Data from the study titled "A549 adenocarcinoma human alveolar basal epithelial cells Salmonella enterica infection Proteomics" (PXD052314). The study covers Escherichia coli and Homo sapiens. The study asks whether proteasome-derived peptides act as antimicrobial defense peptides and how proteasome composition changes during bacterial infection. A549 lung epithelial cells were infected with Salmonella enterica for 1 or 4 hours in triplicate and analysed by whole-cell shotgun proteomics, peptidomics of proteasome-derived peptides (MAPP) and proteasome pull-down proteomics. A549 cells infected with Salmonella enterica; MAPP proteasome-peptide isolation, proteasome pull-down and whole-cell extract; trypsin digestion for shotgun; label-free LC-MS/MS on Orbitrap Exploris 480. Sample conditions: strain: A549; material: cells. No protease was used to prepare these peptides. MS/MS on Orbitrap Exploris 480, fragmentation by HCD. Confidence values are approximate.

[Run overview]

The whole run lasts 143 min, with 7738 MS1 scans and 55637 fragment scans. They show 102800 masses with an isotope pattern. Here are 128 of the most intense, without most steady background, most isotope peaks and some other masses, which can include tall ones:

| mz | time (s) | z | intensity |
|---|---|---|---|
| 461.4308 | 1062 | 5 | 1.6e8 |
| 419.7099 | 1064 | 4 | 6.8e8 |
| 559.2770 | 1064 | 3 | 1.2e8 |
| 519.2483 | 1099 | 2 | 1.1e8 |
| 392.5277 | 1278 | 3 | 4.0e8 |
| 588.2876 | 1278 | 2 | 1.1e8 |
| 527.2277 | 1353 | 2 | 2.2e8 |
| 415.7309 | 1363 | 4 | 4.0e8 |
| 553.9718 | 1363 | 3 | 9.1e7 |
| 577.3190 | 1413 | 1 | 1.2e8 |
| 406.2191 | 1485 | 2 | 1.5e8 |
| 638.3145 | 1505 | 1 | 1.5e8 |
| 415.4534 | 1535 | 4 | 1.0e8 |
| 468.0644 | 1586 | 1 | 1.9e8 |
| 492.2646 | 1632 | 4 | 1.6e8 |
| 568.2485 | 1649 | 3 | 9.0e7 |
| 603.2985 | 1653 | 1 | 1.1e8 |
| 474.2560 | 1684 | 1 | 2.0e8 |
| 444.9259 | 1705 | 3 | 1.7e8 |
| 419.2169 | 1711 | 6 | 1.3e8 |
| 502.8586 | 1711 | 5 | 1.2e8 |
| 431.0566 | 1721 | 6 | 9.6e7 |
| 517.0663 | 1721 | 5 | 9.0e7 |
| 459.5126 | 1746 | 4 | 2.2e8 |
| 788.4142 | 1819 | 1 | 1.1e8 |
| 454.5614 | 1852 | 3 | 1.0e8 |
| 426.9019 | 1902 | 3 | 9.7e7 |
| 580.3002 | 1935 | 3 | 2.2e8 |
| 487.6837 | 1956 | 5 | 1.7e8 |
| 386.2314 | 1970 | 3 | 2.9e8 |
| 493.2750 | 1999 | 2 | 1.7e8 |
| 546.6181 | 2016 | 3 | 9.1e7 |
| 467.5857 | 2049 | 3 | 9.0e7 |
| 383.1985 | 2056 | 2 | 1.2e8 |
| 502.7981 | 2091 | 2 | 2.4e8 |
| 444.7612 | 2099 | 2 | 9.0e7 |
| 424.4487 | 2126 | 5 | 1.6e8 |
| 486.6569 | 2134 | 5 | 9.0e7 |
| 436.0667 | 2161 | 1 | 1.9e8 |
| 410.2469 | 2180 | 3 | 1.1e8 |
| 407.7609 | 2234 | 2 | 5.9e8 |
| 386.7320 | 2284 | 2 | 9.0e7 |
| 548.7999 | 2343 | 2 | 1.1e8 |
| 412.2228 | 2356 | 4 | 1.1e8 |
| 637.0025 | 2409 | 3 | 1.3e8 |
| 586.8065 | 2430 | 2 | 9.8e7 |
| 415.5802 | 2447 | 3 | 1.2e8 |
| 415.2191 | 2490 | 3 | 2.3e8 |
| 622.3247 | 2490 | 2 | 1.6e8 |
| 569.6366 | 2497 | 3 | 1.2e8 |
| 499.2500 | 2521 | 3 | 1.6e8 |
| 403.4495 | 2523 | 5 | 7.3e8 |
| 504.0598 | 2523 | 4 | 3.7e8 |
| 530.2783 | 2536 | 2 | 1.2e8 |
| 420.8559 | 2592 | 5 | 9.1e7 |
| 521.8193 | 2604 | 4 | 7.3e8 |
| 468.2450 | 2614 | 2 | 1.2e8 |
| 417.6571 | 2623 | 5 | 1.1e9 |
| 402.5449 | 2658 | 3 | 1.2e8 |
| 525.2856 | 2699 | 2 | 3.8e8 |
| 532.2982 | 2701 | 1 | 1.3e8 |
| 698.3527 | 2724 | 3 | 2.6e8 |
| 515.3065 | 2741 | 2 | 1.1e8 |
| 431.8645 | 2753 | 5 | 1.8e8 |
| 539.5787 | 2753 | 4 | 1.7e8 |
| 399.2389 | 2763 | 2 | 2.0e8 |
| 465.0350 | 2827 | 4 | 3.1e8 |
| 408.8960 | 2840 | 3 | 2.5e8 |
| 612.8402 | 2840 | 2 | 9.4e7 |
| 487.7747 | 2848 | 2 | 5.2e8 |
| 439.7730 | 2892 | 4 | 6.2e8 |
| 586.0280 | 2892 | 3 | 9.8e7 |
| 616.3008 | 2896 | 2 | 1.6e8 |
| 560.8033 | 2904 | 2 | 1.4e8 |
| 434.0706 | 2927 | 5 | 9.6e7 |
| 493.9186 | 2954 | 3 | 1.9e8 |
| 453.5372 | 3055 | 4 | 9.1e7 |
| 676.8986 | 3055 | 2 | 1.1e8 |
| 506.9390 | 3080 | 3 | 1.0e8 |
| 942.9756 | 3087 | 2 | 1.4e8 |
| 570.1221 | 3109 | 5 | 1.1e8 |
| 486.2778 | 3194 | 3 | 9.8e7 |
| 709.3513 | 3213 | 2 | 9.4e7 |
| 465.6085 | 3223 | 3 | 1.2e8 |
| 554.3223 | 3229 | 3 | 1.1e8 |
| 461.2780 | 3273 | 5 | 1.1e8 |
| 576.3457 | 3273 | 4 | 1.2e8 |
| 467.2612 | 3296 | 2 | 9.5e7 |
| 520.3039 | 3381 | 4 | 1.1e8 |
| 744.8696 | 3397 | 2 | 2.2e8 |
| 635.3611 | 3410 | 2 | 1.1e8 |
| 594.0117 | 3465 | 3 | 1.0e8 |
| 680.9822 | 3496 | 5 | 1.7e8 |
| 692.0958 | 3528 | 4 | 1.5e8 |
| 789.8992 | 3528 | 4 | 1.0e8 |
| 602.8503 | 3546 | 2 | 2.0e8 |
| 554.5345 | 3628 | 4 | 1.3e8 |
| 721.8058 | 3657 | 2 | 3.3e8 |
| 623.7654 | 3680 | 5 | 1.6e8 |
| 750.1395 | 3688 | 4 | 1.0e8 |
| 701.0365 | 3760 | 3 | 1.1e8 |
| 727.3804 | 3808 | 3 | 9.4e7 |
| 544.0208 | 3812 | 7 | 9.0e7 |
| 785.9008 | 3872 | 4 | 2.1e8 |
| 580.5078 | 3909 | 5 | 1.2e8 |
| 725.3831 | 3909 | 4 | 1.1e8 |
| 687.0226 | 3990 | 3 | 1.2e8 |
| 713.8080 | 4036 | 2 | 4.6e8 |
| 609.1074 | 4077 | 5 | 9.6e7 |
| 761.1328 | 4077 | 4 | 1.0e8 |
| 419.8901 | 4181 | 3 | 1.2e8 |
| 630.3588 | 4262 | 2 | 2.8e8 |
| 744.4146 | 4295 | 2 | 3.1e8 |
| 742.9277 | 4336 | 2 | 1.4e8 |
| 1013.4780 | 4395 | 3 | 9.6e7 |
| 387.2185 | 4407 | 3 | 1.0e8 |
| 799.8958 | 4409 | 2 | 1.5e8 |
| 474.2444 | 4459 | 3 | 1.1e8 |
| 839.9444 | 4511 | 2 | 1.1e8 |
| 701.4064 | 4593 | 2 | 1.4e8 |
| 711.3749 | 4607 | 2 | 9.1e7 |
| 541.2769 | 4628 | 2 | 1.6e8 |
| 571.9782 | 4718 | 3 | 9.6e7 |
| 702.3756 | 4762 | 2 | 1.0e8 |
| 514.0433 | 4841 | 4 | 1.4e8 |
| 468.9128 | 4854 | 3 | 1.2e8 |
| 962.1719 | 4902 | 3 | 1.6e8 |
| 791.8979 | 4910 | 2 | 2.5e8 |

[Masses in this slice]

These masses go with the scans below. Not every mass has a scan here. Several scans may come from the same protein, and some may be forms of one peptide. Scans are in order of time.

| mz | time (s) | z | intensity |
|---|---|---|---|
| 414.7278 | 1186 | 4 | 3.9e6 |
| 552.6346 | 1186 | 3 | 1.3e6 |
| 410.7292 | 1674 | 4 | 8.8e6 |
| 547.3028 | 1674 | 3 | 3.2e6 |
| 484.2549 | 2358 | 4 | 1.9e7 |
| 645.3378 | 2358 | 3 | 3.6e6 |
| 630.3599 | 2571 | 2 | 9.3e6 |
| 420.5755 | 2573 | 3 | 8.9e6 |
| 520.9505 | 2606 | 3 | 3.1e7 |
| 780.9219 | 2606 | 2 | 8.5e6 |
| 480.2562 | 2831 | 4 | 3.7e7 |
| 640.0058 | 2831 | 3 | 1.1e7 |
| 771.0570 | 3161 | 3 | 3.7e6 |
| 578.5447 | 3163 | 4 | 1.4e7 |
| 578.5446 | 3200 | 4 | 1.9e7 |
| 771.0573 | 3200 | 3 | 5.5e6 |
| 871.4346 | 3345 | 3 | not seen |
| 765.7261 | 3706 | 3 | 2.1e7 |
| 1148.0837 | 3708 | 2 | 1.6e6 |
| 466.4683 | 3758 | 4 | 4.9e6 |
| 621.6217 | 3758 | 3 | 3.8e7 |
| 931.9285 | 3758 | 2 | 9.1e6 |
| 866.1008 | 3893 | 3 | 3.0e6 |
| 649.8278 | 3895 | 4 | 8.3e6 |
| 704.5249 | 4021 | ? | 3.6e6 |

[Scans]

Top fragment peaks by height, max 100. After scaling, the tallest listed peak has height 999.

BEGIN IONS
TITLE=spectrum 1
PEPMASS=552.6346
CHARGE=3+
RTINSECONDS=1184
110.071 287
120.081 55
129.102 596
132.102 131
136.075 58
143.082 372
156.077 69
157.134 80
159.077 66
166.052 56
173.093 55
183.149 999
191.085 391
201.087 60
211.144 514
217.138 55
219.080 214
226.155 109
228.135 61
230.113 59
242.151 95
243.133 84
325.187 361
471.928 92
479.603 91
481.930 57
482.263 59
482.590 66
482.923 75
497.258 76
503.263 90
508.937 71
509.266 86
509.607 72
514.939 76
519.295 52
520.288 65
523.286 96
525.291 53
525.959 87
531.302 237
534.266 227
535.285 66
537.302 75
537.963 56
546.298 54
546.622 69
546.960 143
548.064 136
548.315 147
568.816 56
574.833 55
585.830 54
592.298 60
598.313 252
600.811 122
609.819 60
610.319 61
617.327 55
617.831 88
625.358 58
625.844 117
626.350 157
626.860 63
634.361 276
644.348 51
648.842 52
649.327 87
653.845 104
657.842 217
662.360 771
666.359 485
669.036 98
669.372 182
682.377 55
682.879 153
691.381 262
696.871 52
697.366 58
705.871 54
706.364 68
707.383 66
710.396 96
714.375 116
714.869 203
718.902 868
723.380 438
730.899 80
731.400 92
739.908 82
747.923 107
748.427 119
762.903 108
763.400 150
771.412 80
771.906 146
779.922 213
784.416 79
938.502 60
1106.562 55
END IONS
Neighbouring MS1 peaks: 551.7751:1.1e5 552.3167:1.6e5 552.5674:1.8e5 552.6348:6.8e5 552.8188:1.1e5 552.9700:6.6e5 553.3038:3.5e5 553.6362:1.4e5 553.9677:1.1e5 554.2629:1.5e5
Peak annotations:
a2: 183.149
b2: 211.144
y11^2: 666.359
y12^2: 723.380
b3: 325.187
y11-CH4SO^2: 634.361
y12-CH4SO^2: 691.381
precursor-CH4SO^3: 531.302
y11-NH3^2: 657.842
y13^2: 779.922
y12-NH3^2: 714.869
b13^2 M+1: 763.400
precursor-NH3^3: 546.960
y1: 132.102
y13-CH4SO^2 M+1: 748.427
y12-H2O^2: 714.375
b13^2: 762.903
y13-CH4SO^2: 747.923
y2-H2O: 242.151
y10^2: 617.831
y8-H2O^2: 509.266
y2-NH3: 243.133
y13-NH3^2: 771.412
y12^3 M+1: 482.923
y12^3: 482.590
y13^3: 520.288
y9: 1106.562
b10^2: 574.833
y10-CH4SO^2: 585.830
Proposed peptide: PLNPKANREKM(ox)TQI, secure, 99%
From: Actin, cytoplasmic 1 (ACTB, P60709) (or a close relative)

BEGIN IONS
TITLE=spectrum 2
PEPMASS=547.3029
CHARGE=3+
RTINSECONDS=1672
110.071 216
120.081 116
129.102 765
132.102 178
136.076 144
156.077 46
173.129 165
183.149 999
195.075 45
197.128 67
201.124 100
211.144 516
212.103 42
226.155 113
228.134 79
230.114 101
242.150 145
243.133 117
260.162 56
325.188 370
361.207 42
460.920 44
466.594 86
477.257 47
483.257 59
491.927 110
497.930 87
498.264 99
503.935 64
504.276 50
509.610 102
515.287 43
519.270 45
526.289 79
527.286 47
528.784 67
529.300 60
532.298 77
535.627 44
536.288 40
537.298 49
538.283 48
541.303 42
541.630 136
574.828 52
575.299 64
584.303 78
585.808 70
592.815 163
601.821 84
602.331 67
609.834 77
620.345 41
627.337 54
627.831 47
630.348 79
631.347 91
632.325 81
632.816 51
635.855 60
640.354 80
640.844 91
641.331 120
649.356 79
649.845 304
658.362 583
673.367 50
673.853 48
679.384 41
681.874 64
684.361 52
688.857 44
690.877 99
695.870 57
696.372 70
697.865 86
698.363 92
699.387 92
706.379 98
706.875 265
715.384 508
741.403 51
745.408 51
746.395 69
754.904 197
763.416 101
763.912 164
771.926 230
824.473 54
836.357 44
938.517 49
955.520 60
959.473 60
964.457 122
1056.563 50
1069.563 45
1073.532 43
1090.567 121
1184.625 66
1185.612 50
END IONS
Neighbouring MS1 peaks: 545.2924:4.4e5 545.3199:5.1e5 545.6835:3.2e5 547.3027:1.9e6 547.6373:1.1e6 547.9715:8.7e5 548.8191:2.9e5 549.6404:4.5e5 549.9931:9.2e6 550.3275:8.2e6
Relative to scan 1, the neutral mass is about 16.00 Da lighter. Shared peaks include scan 1's b2, b3, b10^2 and y1. Shifted by that mass, divided by the ion's charge: scan 1's b13^2 to 754.904, y9 to 1090.567, y10^2 to 609.834, y11^2 to 658.362, y12^2 to 715.384.
Peak annotations:
a2: 183.149
y11^2: 658.362
b2: 211.144
y12^2: 715.384
b3: 325.188
y11-NH3^2: 649.845
y12-NH3^2: 706.875
y13^2: 771.926
b13^2: 754.904
y1: 132.102
y13-NH3^2 M+1: 763.912
y2-H2O: 242.150
precursor-NH3^3: 541.630
y9: 1090.567
y2-NH3: 243.133
internal PK: 226.155
internal TQ: 230.114
y13-NH3^2: 763.416
b12^2: 690.877
y12-H2O^2: 706.379
b11-H2O^2: 631.347
b11^2: 640.354
y11-H2O^2: 649.356
internal LN: 228.134
y10^2: 609.834
b13-NH3^2: 746.395
y5-H2O: 602.331
b12-H2O^2: 681.874
y2: 260.162
b10^2: 574.828
y12^3: 477.257
y9-NH3: 1073.532
y3: 361.207
precursor-H2O^3: 541.303
internal NP: 212.103
y5: 620.345
Proposed peptide: PLNPKANREKMTQI, secure, 99%
From: Actin, cytoplasmic 1 (ACTB, P60709) (or a close relative)

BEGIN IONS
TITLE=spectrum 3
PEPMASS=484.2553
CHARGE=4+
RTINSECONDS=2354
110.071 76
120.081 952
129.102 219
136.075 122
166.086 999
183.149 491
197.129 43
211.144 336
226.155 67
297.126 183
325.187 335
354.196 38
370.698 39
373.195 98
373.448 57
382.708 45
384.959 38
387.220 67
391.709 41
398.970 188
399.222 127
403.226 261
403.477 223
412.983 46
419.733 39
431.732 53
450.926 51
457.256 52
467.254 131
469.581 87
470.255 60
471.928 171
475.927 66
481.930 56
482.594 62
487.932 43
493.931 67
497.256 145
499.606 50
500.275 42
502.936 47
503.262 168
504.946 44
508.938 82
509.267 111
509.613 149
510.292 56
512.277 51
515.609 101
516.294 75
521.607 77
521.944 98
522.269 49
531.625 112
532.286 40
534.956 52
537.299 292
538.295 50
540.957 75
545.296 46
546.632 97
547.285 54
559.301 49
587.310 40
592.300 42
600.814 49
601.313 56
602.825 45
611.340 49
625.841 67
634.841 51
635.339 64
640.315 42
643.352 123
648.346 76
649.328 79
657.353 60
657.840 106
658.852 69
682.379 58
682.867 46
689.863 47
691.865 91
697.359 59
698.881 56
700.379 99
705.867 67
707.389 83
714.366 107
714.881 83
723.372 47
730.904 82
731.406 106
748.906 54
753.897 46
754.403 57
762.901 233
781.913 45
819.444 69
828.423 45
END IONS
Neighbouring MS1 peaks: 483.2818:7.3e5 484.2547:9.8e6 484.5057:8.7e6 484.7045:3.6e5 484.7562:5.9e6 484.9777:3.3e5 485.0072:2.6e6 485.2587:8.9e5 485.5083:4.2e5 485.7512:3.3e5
Compared with scan 1, this peptide measures about 278.11 Da heavier. The peaks in common include scan 1's b2, b3 and b13^2.
Peak annotations:
y1: 166.086
imm(F): 120.081
a2: 183.149
b2: 211.144
b3: 325.187
b13^2: 762.901
y2: 297.126
b14^3: 546.632
b13^3: 508.938
b11^2: 648.346
b14^2: 819.444
b13-H2O^2 M+1: 754.403
b12-H2O^2: 689.863
b13-H2O^2: 753.897
Proposed peptide: PLNPKANREKM(ox)TQIMF, probable, 90%
From: Actin, cytoplasmic 1 (ACTB, P60709) (or a close relative)

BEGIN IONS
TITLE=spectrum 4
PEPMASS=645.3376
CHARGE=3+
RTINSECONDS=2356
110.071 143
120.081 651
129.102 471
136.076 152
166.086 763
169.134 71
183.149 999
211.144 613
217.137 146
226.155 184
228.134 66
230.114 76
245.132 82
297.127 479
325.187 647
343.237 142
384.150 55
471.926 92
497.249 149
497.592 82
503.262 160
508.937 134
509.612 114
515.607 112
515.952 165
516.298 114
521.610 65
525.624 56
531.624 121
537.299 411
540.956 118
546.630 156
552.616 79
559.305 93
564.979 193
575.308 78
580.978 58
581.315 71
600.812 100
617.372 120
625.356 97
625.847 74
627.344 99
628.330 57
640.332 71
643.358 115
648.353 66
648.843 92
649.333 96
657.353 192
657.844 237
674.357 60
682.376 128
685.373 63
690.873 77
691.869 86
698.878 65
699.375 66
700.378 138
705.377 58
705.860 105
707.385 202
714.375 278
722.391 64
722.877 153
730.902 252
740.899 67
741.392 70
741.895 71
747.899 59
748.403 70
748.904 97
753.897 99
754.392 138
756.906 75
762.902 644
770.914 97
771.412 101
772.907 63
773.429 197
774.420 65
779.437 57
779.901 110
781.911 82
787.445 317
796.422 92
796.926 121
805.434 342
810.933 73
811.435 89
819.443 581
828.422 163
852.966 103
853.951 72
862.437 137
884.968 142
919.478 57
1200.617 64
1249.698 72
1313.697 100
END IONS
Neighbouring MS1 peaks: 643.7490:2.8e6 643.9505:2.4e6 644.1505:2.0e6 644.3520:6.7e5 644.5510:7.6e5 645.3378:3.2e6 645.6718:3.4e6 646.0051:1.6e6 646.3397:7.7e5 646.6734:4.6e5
The same neutral mass as scan 3, in a different charge state and at about the same time. The peaks in common include that scan's b2, b3, b11^2, b13^2, b14^2, y1 and y2.
Peak annotations:
a2: 183.149
y1: 166.086
imm(F): 120.081
b3: 325.187
b13^2: 762.902
b2: 211.144
b14^2: 819.443
y2: 297.127
b15^2: 884.968
b13-NH3^2: 754.392
y14^2: 862.437
b13-H2O^2: 753.897
b14-NH3^2 M+1: 811.435
b14-NH3^2: 810.933
b12^2 M+1: 699.375
b11^2: 648.353
b12^2: 698.878
Proposed peptide: PLNPKANREKM(ox)TQIMF, probable, 90%
From: Actin, cytoplasmic 1 (ACTB, P60709) (or a close relative)

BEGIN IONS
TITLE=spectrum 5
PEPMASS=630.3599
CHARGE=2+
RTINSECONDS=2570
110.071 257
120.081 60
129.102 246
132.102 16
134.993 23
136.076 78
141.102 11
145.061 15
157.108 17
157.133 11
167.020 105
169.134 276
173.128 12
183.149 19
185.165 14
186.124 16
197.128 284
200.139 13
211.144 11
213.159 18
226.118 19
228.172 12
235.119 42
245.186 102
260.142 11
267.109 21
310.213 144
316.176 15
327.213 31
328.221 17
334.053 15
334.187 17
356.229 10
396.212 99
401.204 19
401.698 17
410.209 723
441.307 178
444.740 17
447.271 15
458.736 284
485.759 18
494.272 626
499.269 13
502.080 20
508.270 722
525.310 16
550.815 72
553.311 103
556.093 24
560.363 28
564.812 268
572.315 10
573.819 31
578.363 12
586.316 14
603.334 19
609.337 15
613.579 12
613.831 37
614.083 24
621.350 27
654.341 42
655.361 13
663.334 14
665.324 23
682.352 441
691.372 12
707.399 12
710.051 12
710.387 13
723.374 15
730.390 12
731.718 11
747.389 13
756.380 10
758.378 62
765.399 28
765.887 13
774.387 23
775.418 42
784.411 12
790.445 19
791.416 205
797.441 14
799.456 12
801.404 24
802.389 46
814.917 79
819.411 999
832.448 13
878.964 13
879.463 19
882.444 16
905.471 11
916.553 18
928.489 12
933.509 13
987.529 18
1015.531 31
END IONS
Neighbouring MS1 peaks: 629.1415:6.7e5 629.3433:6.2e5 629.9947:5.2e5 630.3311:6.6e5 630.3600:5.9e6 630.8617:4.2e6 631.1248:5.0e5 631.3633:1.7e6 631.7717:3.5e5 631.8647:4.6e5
Peak annotations:
b7: 819.411
b7^2: 410.209
b9^2: 508.270
b6: 682.352
b8^2: 458.736
internal PV: 197.128
internal PV-CO: 169.134
b10^2: 564.812
imm(H): 110.071
a7: 791.416
y4: 441.307
internal PVL: 310.213
b5: 553.311
y2: 245.186
b7-NH3: 802.389
internal HP: 235.119
b3: 327.213
b9: 1015.531
precursor-H2O^2: 621.350
b7-H2O: 801.404
b6-NH3: 665.324
internal EH: 267.109
b7-H2O^2: 401.204
internal VL: 213.159
internal HPV: 334.187
b7-NH3^2: 401.698
y1: 132.102
internal HPVL: 447.271
internal VL-CO: 185.165
y8: 933.509
b9-H2O^2: 499.269
y5: 578.363
Proposed peptide: RVAPEEHPVLL, secure, 99%
From: Actin, cytoplasmic 1 (ACTB, P60709) (or a close relative)

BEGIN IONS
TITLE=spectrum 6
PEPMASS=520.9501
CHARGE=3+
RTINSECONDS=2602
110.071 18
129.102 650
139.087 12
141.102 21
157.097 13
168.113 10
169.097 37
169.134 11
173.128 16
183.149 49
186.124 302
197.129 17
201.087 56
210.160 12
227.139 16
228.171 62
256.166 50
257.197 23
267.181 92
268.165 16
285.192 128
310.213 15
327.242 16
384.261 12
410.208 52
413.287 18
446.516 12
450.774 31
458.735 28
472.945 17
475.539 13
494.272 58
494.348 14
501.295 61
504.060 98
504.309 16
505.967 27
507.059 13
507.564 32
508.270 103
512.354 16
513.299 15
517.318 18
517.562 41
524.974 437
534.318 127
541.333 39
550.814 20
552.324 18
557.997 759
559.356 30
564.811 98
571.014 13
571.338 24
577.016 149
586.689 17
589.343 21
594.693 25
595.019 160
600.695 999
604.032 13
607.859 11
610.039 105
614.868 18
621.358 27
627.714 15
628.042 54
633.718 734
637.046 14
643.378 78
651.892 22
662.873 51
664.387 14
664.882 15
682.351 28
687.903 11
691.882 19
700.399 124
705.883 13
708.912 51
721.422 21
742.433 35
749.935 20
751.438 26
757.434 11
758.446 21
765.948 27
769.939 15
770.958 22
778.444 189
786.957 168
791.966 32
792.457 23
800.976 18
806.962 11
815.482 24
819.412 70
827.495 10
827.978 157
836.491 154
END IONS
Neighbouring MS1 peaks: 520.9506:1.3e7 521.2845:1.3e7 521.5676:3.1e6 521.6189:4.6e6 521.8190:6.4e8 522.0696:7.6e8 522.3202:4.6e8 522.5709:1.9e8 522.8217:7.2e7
Relative to scan 5, the neutral mass is about 301.12 Da heavier. Recurring here: that scan's b6, b7, b7^2, b8^2, b9^2 and b10^2. Moved by the same mass: that scan's y4 to 742.433 (y7 here).
Peak annotations:
b9^2: 508.270
b10^2: 564.811
b7: 819.412
y2-H2O: 201.087
b7^2: 410.208
b12-H2O^2: 662.873
y7: 742.433
b8^2: 458.735
b6: 682.351
b11^2: 621.358
imm(H): 110.071
Proposed peptide: RVAPEEHPVLLTEA, probable, 90%
From: Actin, cytoplasmic 1 (ACTB, P60709) (or a close relative)
Likely also present: GKVKVGVNGFGRIGRLVTRA/4 at m/z 521.82, with b2 186.124, b3 285.192, b4 413.287, b5 512.354, y5 559.356

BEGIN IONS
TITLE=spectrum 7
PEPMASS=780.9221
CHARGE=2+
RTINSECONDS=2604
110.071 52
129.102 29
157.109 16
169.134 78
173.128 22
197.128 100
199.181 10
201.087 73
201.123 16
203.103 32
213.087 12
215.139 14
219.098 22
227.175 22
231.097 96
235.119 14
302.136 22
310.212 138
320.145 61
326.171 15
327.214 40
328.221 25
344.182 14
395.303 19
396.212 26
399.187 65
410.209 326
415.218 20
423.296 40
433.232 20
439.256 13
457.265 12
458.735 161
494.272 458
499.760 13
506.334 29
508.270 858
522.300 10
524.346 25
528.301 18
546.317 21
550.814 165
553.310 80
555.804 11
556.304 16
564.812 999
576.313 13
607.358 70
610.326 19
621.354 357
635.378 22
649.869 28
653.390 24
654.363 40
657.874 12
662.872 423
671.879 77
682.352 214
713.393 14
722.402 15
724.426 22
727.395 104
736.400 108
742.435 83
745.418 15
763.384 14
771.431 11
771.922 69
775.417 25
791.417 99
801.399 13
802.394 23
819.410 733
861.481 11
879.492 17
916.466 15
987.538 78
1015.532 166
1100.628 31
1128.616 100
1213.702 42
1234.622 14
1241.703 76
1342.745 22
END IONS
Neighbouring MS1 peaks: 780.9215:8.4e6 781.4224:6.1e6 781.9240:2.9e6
Same neutral mass as scan 6, at another charge and at about the same time. The peaks in common include that scan's b6, b7, b7^2, b8^2, b9^2, b10^2, b11^2 and y7.
Peak annotations:
b10^2: 564.812
b9^2: 508.270
b7: 819.410
b12-H2O^2: 662.872
b11^2: 621.354
b7^2: 410.209
b6: 682.352
b9: 1015.532
b8^2: 458.735
internal PVL: 310.212
b13^2: 736.400
b13-H2O^2: 727.395
b10: 1128.616
internal PV: 197.128
a7: 791.417
internal TE: 231.097
y7: 742.435
b5: 553.310
a9: 987.538
internal PV-CO: 169.134
b12^2: 671.879
b11: 1241.703
y2-H2O: 201.087
precursor-H2O^2: 771.922
y3: 320.145
imm(H): 110.071
a11: 1213.702
internal PVLL: 423.296
b3: 327.214
internal TE-CO: 203.103
a10: 1100.628
internal PVLLT: 524.346
internal LLT: 328.221
internal PVLLTE: 653.390
y7-H2O: 724.426
b12: 1342.745
y2: 219.098
internal LL: 227.175
y3-H2O: 302.136
y5: 546.317
y4-H2O: 415.218
y4: 433.232
y5-H2O: 528.301
y8: 879.492
b10-NH3^2: 556.304
internal LTE-H2O: 326.171
b8: 916.466
y11: 1234.622
internal LT: 215.139
internal LTE: 344.182
internal HP: 235.119
b7-H2O: 801.399
b9-NH3^2: 499.760
internal LLTE: 457.265
internal TE-H2O: 213.087
b10-H2O^2: 555.804
y8-H2O: 861.481
internal LL-CO: 199.181
Proposed peptide: RVAPEEHPVLLTEA, secure, 99%
From: Actin, cytoplasmic 1 (ACTB, P60709) (or a close relative)

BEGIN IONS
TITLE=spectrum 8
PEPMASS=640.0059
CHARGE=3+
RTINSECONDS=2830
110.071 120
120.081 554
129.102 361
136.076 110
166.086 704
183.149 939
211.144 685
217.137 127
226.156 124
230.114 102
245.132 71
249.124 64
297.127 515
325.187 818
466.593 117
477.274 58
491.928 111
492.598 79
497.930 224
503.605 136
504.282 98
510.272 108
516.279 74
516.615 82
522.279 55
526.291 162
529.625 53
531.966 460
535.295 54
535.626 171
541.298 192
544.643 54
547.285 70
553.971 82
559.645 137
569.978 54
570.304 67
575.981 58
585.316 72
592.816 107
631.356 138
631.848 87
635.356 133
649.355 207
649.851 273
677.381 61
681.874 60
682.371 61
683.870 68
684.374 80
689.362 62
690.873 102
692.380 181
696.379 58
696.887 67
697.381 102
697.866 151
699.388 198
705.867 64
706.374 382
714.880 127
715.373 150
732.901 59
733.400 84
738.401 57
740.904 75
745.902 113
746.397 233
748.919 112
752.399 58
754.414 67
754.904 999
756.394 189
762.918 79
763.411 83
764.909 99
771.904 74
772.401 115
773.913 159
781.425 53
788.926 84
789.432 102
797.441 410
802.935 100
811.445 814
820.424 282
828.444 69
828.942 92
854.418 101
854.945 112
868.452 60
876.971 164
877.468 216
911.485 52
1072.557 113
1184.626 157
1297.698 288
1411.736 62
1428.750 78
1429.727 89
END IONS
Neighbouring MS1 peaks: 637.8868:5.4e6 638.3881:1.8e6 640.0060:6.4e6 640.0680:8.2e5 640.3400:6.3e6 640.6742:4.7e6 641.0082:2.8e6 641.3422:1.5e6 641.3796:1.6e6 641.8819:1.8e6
Relative to scan 4, the neutral mass is about 16.00 Da lighter. Shared peaks include that scan's b2, b3, y1 and y2. Moved by the same mass, divided by the ion's charge: that scan's b12^2 to 690.873, b13^2 to 754.904, b14^2 to 811.445, b15^2 to 876.971.
Peak annotations:
b13^2: 754.904
a2: 183.149
b3: 325.187
b14^2: 811.445
y1: 166.086
b2: 211.144
imm(F): 120.081
y2: 297.127
b13-NH3^2: 746.397
b15^2 M+1: 877.468
b15^2: 876.971
internal IM-CO: 217.137
internal PK: 226.156
b13-H2O^2: 745.902
internal TQ: 230.114
b12^2: 690.873
b14-NH3^2: 802.935
internal IM: 245.132
b12-H2O^2 M+1: 682.371
b12-H2O^2: 681.874
b15-NH3^2: 868.452
internal PKANRE: 696.379
Proposed peptide: PLNPKANREKMTQIMF, probable, 90%
From: Actin, cytoplasmic 1 (ACTB, P60709) (or a close relative)

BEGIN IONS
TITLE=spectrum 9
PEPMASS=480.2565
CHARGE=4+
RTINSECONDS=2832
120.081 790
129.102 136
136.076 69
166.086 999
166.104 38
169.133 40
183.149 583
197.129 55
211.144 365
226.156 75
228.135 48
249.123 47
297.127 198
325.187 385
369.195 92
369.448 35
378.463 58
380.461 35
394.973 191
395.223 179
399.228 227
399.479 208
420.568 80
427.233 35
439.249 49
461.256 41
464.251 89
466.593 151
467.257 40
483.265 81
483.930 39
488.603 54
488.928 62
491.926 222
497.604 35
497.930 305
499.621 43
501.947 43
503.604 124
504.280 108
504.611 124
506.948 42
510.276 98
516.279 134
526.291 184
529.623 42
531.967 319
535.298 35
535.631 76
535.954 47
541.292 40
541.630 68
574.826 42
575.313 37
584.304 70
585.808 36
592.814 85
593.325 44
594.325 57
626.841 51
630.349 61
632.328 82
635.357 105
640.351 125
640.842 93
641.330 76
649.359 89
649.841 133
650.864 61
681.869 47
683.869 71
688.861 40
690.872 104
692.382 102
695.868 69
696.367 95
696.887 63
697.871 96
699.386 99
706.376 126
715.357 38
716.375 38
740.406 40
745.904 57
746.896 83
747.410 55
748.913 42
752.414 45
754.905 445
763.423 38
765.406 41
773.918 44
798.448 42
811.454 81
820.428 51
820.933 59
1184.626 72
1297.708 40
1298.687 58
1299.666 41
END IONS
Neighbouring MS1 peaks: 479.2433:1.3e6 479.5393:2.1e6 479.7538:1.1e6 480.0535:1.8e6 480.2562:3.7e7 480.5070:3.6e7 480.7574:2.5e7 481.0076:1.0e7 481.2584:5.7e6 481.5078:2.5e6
Same neutral mass as scan 8, at another charge and at about the same time. The peaks in common include scan 8's b2, b3, b12^2, b13^2, y1 and y2.
Peak annotations:
y1: 166.086
imm(F): 120.081
a2: 183.149
b13^2: 754.905
b3: 325.187
b2: 211.144
y2: 297.127
b11^2: 640.351
b13^3: 503.604
b12^2: 690.872
b13-H2O^2: 745.904
b12-H2O^2: 681.869
b10^2: 574.826
b11^3: 427.233
Proposed peptide: PLNPKANREKMTQIMF, secure, 99%
From: Actin, cytoplasmic 1 (ACTB, P60709) (or a close relative)

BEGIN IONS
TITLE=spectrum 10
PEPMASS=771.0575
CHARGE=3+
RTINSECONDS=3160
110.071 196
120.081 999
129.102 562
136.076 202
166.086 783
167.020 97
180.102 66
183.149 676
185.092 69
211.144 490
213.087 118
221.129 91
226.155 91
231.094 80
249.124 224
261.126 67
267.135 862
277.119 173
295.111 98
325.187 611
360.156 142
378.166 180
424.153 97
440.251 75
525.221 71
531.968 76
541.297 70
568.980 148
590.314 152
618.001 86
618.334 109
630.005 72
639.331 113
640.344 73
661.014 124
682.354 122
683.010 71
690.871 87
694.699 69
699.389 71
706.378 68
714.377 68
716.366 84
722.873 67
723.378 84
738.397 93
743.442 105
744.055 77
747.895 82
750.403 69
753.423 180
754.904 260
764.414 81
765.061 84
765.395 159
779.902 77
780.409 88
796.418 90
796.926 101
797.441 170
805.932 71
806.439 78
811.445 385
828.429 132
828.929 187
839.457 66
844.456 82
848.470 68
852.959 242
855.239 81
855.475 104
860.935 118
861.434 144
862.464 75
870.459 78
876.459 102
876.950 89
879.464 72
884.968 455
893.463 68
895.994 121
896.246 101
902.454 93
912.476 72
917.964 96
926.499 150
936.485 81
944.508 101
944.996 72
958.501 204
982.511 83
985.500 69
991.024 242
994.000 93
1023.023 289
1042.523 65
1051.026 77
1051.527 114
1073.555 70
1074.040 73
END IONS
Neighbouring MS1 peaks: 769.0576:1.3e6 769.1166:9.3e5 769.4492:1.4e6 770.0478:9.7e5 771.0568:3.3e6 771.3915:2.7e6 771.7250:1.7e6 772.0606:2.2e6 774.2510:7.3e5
Against scan 3, the neutral mass is about 377.16 Da heavier. Recurring here: that scan's b2, b3 and y1.
Peak annotations:
imm(F): 120.081
y2: 267.135
y1: 166.086
a2: 183.149
b3: 325.187
b2: 211.144
b15^2: 884.968
b14^2: 811.445
b17^2: 1023.023
b13^2: 754.904
y2-H2O: 249.124
b16^2: 958.501
y3-H2O: 378.166
internal FE: 277.119
precursor-NH3^3: 765.395
b12-NH3^2: 682.354
y17^2 M+1: 1051.527
b15-NH3^2: 876.459
internal M(ox)F: 295.111
internal M(ox)FE: 424.153
y16^2: 994.000
internal PK: 226.155
b12^2: 690.871
precursor-H2O^3: 765.061
y17^2: 1051.026
b11^2: 640.344
b18^2: 1073.555
internal IM(ox): 261.126
Proposed peptide: PLNPKANREKMTQIM(ox)FETF, secure, 99%
From: Actin, cytoplasmic 1 (ACTB, P60709) (or a close relative)

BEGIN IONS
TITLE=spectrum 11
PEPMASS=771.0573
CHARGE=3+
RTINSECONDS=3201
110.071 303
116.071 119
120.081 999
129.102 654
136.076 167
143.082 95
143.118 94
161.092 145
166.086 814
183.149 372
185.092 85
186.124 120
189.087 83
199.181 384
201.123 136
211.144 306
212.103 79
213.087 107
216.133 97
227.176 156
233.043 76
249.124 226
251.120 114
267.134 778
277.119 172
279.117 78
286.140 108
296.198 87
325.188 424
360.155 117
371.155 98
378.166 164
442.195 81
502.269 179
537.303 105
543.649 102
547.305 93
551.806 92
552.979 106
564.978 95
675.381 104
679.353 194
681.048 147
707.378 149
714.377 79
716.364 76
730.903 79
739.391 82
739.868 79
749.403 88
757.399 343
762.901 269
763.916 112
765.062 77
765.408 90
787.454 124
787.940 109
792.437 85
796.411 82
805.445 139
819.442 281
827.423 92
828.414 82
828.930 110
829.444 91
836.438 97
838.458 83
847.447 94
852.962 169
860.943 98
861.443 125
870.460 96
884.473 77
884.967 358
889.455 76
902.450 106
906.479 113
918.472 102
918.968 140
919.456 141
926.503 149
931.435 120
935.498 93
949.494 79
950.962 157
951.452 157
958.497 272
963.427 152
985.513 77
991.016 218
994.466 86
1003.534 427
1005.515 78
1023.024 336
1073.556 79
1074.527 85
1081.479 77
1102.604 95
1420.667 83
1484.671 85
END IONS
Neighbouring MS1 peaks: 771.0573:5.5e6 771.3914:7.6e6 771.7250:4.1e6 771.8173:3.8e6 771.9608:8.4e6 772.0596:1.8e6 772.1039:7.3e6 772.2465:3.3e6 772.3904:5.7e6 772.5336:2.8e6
The same precursor as scan 10. A modification may sit on another residue here, which would move the fragments between the two sites. Shared peaks include that scan's b2, b3, b15^2, b16^2, b17^2, b18^2, y1 and y2.
Peak annotations:
imm(F): 120.081
y1: 166.086
y2: 267.134
b9-NH3: 1003.534
b3: 325.188
a2: 183.149
b15^2: 884.967
b17^2: 1023.024
b2: 211.144
b14^2: 819.442
b16^2: 958.497
b13^2: 762.901
y2-H2O: 249.124
b9-NH3^2: 502.269
y3-H2O: 378.166
y11: 1420.667
b18^2: 1073.556
b16-H2O^2: 949.494
precursor-H2O^3: 765.062
Proposed peptide: PLNPKANREKM(ox)TQIMFETF, secure, 99%
From: Actin, cytoplasmic 1 (ACTB, P60709) (or a close relative)

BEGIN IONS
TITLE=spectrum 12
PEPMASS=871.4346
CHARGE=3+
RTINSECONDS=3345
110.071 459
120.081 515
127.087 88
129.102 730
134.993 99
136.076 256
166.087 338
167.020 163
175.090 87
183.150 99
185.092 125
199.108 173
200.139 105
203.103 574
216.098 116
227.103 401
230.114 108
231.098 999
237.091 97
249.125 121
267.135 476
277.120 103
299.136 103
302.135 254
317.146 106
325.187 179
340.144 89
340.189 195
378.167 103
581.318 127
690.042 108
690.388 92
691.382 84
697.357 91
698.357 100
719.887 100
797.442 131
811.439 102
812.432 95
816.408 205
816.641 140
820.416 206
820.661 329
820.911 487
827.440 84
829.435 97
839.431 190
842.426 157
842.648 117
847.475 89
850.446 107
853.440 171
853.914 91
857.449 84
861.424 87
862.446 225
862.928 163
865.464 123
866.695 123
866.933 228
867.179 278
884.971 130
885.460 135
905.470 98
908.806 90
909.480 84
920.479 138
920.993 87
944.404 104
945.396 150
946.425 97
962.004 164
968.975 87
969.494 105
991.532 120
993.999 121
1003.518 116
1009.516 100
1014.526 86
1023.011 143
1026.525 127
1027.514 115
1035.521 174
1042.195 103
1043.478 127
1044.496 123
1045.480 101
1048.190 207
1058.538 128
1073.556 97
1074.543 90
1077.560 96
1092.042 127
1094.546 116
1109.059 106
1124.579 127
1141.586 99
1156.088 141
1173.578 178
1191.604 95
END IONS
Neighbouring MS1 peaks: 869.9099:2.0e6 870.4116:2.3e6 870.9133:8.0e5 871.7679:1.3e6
Relative to scan 10, this peptide measures about 301.13 Da heavier. Shared peaks include that scan's y1, y2 and y16^2. Moved by the same mass, divided by the ion's charge: that scan's b13^2 to 905.470 (b16^2 here), b14^2 to 962.004 (b17^2 here), b15^2 to 1035.521 (b18^2 here), b16^2 to 1109.059 (b19^2 here), b17^2 to 1173.578 (b20^2 here).
Peak annotations:
b2: 231.098
a2: 203.103
imm(F): 120.081
y2: 267.135
y1: 166.087
b3: 302.135
internal PLN: 325.187
b20^2: 1173.578
b18^2: 1035.521
b17^2: 962.004
y19^2: 1156.088
b18-H2O^2: 1026.525
y2-H2O: 249.125
y16^2: 993.999
b19^2: 1109.059
y3-H2O: 378.167
b16^2: 905.470
y20^2: 1191.604
Proposed peptide: TEAPLNPKANREKMTQIM(ox)FETF, probable, 85%
From: Actin, cytoplasmic 1 (ACTB, P60709) (or a close relative)

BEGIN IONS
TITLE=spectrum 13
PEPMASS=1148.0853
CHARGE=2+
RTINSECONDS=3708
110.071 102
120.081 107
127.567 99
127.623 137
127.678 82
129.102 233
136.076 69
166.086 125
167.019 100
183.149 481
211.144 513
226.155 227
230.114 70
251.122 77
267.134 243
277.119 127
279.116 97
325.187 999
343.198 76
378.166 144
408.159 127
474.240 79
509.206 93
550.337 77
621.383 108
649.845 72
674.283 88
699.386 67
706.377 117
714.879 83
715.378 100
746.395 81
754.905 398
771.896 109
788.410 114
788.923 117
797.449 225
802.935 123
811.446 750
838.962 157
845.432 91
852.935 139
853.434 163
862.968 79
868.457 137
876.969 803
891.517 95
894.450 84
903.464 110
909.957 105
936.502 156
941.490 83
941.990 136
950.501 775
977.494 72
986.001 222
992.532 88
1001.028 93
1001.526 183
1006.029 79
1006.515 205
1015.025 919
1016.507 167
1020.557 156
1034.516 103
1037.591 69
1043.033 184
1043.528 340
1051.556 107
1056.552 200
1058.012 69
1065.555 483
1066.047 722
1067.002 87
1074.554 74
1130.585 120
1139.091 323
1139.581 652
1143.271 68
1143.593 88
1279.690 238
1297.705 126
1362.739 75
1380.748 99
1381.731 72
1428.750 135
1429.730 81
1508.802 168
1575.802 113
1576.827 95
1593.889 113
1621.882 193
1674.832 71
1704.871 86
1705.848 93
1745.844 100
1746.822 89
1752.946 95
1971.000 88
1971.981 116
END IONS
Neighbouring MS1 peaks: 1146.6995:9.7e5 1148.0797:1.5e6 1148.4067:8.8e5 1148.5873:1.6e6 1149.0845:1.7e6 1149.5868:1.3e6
Relative to scan 11, the neutral mass is about 15.99 Da lighter. Shared peaks include scan 11's b2, b3, y1 and y2. Moved by the same mass, divided by the ion's charge: scan 11's b13^2 to 754.905, b14^2 to 811.446, b15^2 to 876.969, b16^2 to 950.501, b17^2 to 1015.025.
Peak annotations:
b3: 325.187
b17^2: 1015.025
b15^2: 876.969
b16^2: 950.501
b14^2: 811.446
precursor-NH3^2: 1139.581
b2: 211.144
b18^2: 1065.555
a2: 183.149
b13^2: 754.905
y17^2 M+1: 1043.528
precursor-H2O^2: 1139.091
y2: 267.134
b11: 1279.690
internal PK: 226.155
y16^2: 986.001
b17-NH3^2: 1006.515
b18-H2O^2: 1056.552
b14: 1621.882
y17^2: 1043.033
b13: 1508.802
b9: 1020.557
y3-H2O: 378.166
b15-NH3^2: 868.457
b16-NH3^2: 941.990
internal MFE: 408.159
internal FE: 277.119
y1: 166.086
b14-NH3^2: 802.935
a14: 1593.889
imm(F): 120.081
y17-NH3^2: 1034.516
y14: 1745.844
b12: 1380.748
internal MF: 279.116
b8: 891.517
b15: 1752.946
internal MFET: 509.206
y5: 674.283
y16: 1971.000
b16-H2O^2: 941.490
b13-NH3^2: 746.395
b17-H2O^2: 1006.029
internal MTQI: 474.240
internal MF-CO: 251.122
b5: 550.337
internal TQI: 343.198
b12-H2O: 1362.739
y16-NH3^2: 977.494
internal TQ: 230.114
Proposed peptide: PLNPKANREKMTQIMFETF, secure, 99%
From: Actin, cytoplasmic 1 (ACTB, P60709) (or a close relative)

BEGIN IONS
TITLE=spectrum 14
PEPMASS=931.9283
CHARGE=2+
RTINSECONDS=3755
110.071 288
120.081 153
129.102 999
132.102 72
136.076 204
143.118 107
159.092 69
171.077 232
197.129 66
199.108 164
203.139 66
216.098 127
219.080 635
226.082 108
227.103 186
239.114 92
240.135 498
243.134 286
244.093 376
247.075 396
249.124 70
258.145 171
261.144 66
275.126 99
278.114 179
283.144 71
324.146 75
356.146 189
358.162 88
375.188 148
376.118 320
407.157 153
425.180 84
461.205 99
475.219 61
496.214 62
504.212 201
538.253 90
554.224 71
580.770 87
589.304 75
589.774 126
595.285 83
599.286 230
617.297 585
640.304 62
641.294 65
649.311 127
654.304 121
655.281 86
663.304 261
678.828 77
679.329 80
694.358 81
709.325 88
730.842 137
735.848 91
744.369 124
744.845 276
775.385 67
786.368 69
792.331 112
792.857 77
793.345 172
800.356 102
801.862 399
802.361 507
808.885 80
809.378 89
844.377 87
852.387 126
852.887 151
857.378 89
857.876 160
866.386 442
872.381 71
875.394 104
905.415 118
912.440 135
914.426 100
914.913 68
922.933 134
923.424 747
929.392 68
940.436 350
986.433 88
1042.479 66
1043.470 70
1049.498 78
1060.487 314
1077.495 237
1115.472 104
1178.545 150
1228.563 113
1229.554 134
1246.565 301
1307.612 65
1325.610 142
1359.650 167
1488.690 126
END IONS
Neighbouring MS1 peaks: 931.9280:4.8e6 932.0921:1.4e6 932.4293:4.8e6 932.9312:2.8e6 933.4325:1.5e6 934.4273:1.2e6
Peak annotations:
y7: 923.424
a2: 219.080
b5: 617.297
b12^2 M+1: 802.361
internal EK-H2O: 240.135
b13^2: 866.386
b12^2: 801.862
b2: 247.075
internal NE: 244.093
b7: 940.436
b3: 376.118
y8: 1060.487
y9: 1246.565
imm(H): 110.071
y2-H2O: 243.134
b11^2: 744.845
b10^2: 663.304
b8: 1077.495
b5-H2O: 599.286
imm(Y): 136.076
b4: 504.212
internal YN: 278.114
b12-NH3^2: 793.345
internal EK: 258.145
y10: 1359.650
b13-NH3^2: 857.876
imm(F): 120.081
internal YNE: 407.157
b9: 1178.545
y3: 375.188
b10: 1325.610
a7: 912.440
precursor-H2O^2: 922.933
internal NE-CO: 216.098
b9^2: 589.774
y11^2: 744.369
b10-H2O^2: 654.304
y7-H2O: 905.415
y9-H2O: 1228.563
internal NE-H2O: 226.082
internal WHH: 461.205
internal HH: 275.126
internal HT: 239.114
y4: 538.253
b13-H2O^2: 857.378
y3-NH3: 358.162
b9-H2O^2: 580.770
internal FYN: 425.180
a8: 1049.498
b12-H2O^2: 792.857
a5: 589.304
internal WH: 324.146
y1: 132.102
internal FYNE: 554.224
internal TF: 249.124
imm(W): 159.092
y6: 786.368
y8-H2O: 1042.479
y2: 261.144
b10-H2O: 1307.612
Proposed peptide: DMEKIWHHTFYNEL, secure, 99%
From: Actin, cytoplasmic 1 (ACTB, P60709) (or a close relative)

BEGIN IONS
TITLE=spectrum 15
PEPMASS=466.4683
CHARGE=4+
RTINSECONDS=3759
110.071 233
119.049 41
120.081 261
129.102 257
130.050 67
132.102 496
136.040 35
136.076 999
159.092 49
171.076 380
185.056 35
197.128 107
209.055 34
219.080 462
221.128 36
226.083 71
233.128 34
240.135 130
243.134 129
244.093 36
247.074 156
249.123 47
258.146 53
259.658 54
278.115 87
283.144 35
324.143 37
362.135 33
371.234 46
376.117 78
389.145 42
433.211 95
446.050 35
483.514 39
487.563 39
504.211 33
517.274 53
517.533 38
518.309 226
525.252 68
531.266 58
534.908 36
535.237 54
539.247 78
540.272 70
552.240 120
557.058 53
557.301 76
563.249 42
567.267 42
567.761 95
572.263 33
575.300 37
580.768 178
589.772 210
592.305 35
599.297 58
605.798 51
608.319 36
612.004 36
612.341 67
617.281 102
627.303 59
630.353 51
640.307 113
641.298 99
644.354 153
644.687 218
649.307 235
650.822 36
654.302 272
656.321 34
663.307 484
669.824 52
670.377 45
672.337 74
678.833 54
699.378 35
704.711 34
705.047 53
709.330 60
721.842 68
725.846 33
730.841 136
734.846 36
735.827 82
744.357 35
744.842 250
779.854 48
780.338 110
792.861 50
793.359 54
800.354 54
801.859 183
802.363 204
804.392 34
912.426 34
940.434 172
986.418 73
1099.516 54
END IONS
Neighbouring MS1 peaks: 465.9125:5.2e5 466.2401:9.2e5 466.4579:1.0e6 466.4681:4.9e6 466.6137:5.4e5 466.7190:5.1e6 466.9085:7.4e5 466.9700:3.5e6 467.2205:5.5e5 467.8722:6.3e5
Same neutral mass as scan 14, at another charge and at about the same time. The peaks in common include scan 14's b3, b4, b7, b9^2, b10^2, b11^2, b12^2 and y1.
Peak annotations:
imm(Y): 136.076
y1: 132.102
b10^2: 663.307
a2: 219.080
b10-H2O^2: 654.302
imm(F): 120.081
b11^2: 744.842
imm(H): 110.071
b9^2: 589.772
b12^2 M+1: 802.363
b12^2: 801.859
b9-H2O^2: 580.768
b7: 940.434
b2: 247.074
internal EK-H2O: 240.135
y2-H2O: 243.134
internal YN: 278.115
b11-H2O^2: 735.827
b3: 376.117
b8^2: 539.247
b12^3 M+1: 535.237
b12-H2O^2 M+1: 793.359
internal EK: 258.146
b12-H2O^2: 792.861
imm(W): 159.092
internal TF: 249.123
internal WH: 324.143
b12^3: 534.908
b4-NH3^2: 244.093
internal TF-CO: 221.128
b4: 504.211
Proposed peptide: DMEKIWHHTFYNEL, secure, 99%
From: Actin, cytoplasmic 1 (ACTB, P60709) (or a close relative)

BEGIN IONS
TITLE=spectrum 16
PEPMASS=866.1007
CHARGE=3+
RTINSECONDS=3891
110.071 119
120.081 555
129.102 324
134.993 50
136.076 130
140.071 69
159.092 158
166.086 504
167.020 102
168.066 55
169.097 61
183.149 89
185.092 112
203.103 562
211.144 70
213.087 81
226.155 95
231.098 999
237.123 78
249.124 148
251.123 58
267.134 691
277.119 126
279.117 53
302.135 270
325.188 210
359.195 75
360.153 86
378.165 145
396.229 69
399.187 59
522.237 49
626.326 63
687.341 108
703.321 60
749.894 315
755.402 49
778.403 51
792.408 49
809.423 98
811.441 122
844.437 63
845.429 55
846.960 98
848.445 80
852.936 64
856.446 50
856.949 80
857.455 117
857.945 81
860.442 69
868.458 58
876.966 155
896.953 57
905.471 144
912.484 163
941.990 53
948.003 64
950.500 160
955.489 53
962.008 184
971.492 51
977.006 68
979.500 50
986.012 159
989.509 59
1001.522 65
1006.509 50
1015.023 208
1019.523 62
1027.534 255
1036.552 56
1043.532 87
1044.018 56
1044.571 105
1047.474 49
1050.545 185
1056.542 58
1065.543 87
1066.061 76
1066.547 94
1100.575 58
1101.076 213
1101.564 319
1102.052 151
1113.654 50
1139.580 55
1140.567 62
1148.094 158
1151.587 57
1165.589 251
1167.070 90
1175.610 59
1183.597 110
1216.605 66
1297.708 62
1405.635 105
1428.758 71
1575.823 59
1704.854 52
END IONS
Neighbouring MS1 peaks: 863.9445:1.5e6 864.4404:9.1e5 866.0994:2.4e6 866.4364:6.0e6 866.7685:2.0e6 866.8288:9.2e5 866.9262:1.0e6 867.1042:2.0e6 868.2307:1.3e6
Relative to scan 12, this peptide measures about 16.00 Da lighter. Shared peaks include that scan's b2, b3, b16^2, b17^2, y1 and y2. Shifted by that mass, divided by the ion's charge: that scan's b18^2 to 1027.534, b19^2 to 1101.076, b20^2 to 1165.589, y16^2 to 986.012, y19^2 to 1148.094.
Peak annotations:
b2: 231.098
y2: 267.134
a2: 203.103
imm(F): 120.081
y1: 166.086
b3: 302.135
b18^2: 1027.534
b20^2: 1165.589
b19^2: 1101.076
internal PLN: 325.188
b17^2: 962.008
y16^2: 986.012
y19^2: 1148.094
y2-H2O: 249.124
y3-H2O: 378.165
b16^2: 905.471
internal FE: 277.119
y20^2: 1183.597
internal PK: 226.155
internal PL-CO: 183.149
b2-H2O: 213.087
internal PL: 211.144
precursor-NH3^3: 860.442
y16-H2O^2: 977.006
b6: 626.326
b10-NH3: 1019.523
internal AP: 169.097
b4: 399.187
b11-NH3: 1175.610
internal MF-CO: 251.123
b16-NH3^2: 896.953
b10: 1036.552
y19-NH3^2: 1139.580
internal MF: 279.117
Proposed peptide: TEAPLNPKANREKMTQIMFETF, secure, 99%
From: Actin, cytoplasmic 1 (ACTB, P60709) (or a close relative)

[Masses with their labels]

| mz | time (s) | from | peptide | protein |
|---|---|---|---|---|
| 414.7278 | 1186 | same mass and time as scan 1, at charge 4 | PLNPKANREKM(ox)TQI | ACTB (or a close relative) |
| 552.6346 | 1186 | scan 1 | PLNPKANREKM(ox)TQI | ACTB (or a close relative) |
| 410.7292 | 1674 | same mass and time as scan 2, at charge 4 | PLNPKANREKMTQI | ACTB (or a close relative) |
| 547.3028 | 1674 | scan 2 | PLNPKANREKMTQI | ACTB (or a close relative) |
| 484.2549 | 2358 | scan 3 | PLNPKANREKM(ox)TQIMF | ACTB (or a close relative) |
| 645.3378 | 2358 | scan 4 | PLNPKANREKM(ox)TQIMF | ACTB (or a close relative) |
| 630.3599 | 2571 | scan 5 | RVAPEEHPVLL | ACTB (or a close relative) |
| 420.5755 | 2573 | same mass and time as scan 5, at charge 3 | RVAPEEHPVLL | ACTB (or a close relative) |
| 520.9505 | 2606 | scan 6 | RVAPEEHPVLLTEA | ACTB (or a close relative) |
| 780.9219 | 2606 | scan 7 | RVAPEEHPVLLTEA | ACTB (or a close relative) |
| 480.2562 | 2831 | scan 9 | PLNPKANREKMTQIMF | ACTB (or a close relative) |
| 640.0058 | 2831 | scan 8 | PLNPKANREKMTQIMF | ACTB (or a close relative) |
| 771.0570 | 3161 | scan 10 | PLNPKANREKMTQIM(ox)FETF | ACTB (or a close relative) |
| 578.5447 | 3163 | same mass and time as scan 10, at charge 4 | PLNPKANREKMTQIM(ox)FETF | ACTB (or a close relative) |
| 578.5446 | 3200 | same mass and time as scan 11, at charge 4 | PLNPKANREKM(ox)TQIMFETF | ACTB (or a close relative) |
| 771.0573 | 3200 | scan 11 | PLNPKANREKM(ox)TQIMFETF | ACTB (or a close relative) |
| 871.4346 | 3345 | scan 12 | TEAPLNPKANREKMTQIM(ox)FETF | ACTB (or a close relative) |
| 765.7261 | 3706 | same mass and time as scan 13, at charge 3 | PLNPKANREKMTQIMFETF | ACTB (or a close relative) |
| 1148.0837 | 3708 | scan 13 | PLNPKANREKMTQIMFETF | ACTB (or a close relative) |
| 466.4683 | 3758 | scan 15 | DMEKIWHHTFYNEL | ACTB (or a close relative) |
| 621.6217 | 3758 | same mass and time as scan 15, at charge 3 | DMEKIWHHTFYNEL | ACTB (or a close relative) |
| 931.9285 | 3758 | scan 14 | DMEKIWHHTFYNEL | ACTB (or a close relative) |
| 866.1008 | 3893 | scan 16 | TEAPLNPKANREKMTQIMFETF | ACTB (or a close relative) |
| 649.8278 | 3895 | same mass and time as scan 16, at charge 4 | TEAPLNPKANREKMTQIMFETF | ACTB (or a close relative) |
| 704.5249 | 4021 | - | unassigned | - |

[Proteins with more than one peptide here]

- Scans 1, 2, 3, 4, 5, 6, 7, 8, 9, 10, 11, 12, 13, 14, 15 and 16: 7 peptides of Actin, cytoplasmic 1 (ACTB, P60709). These scans cover residues 81-127 of its 375 residues. Each could also come from a close relative.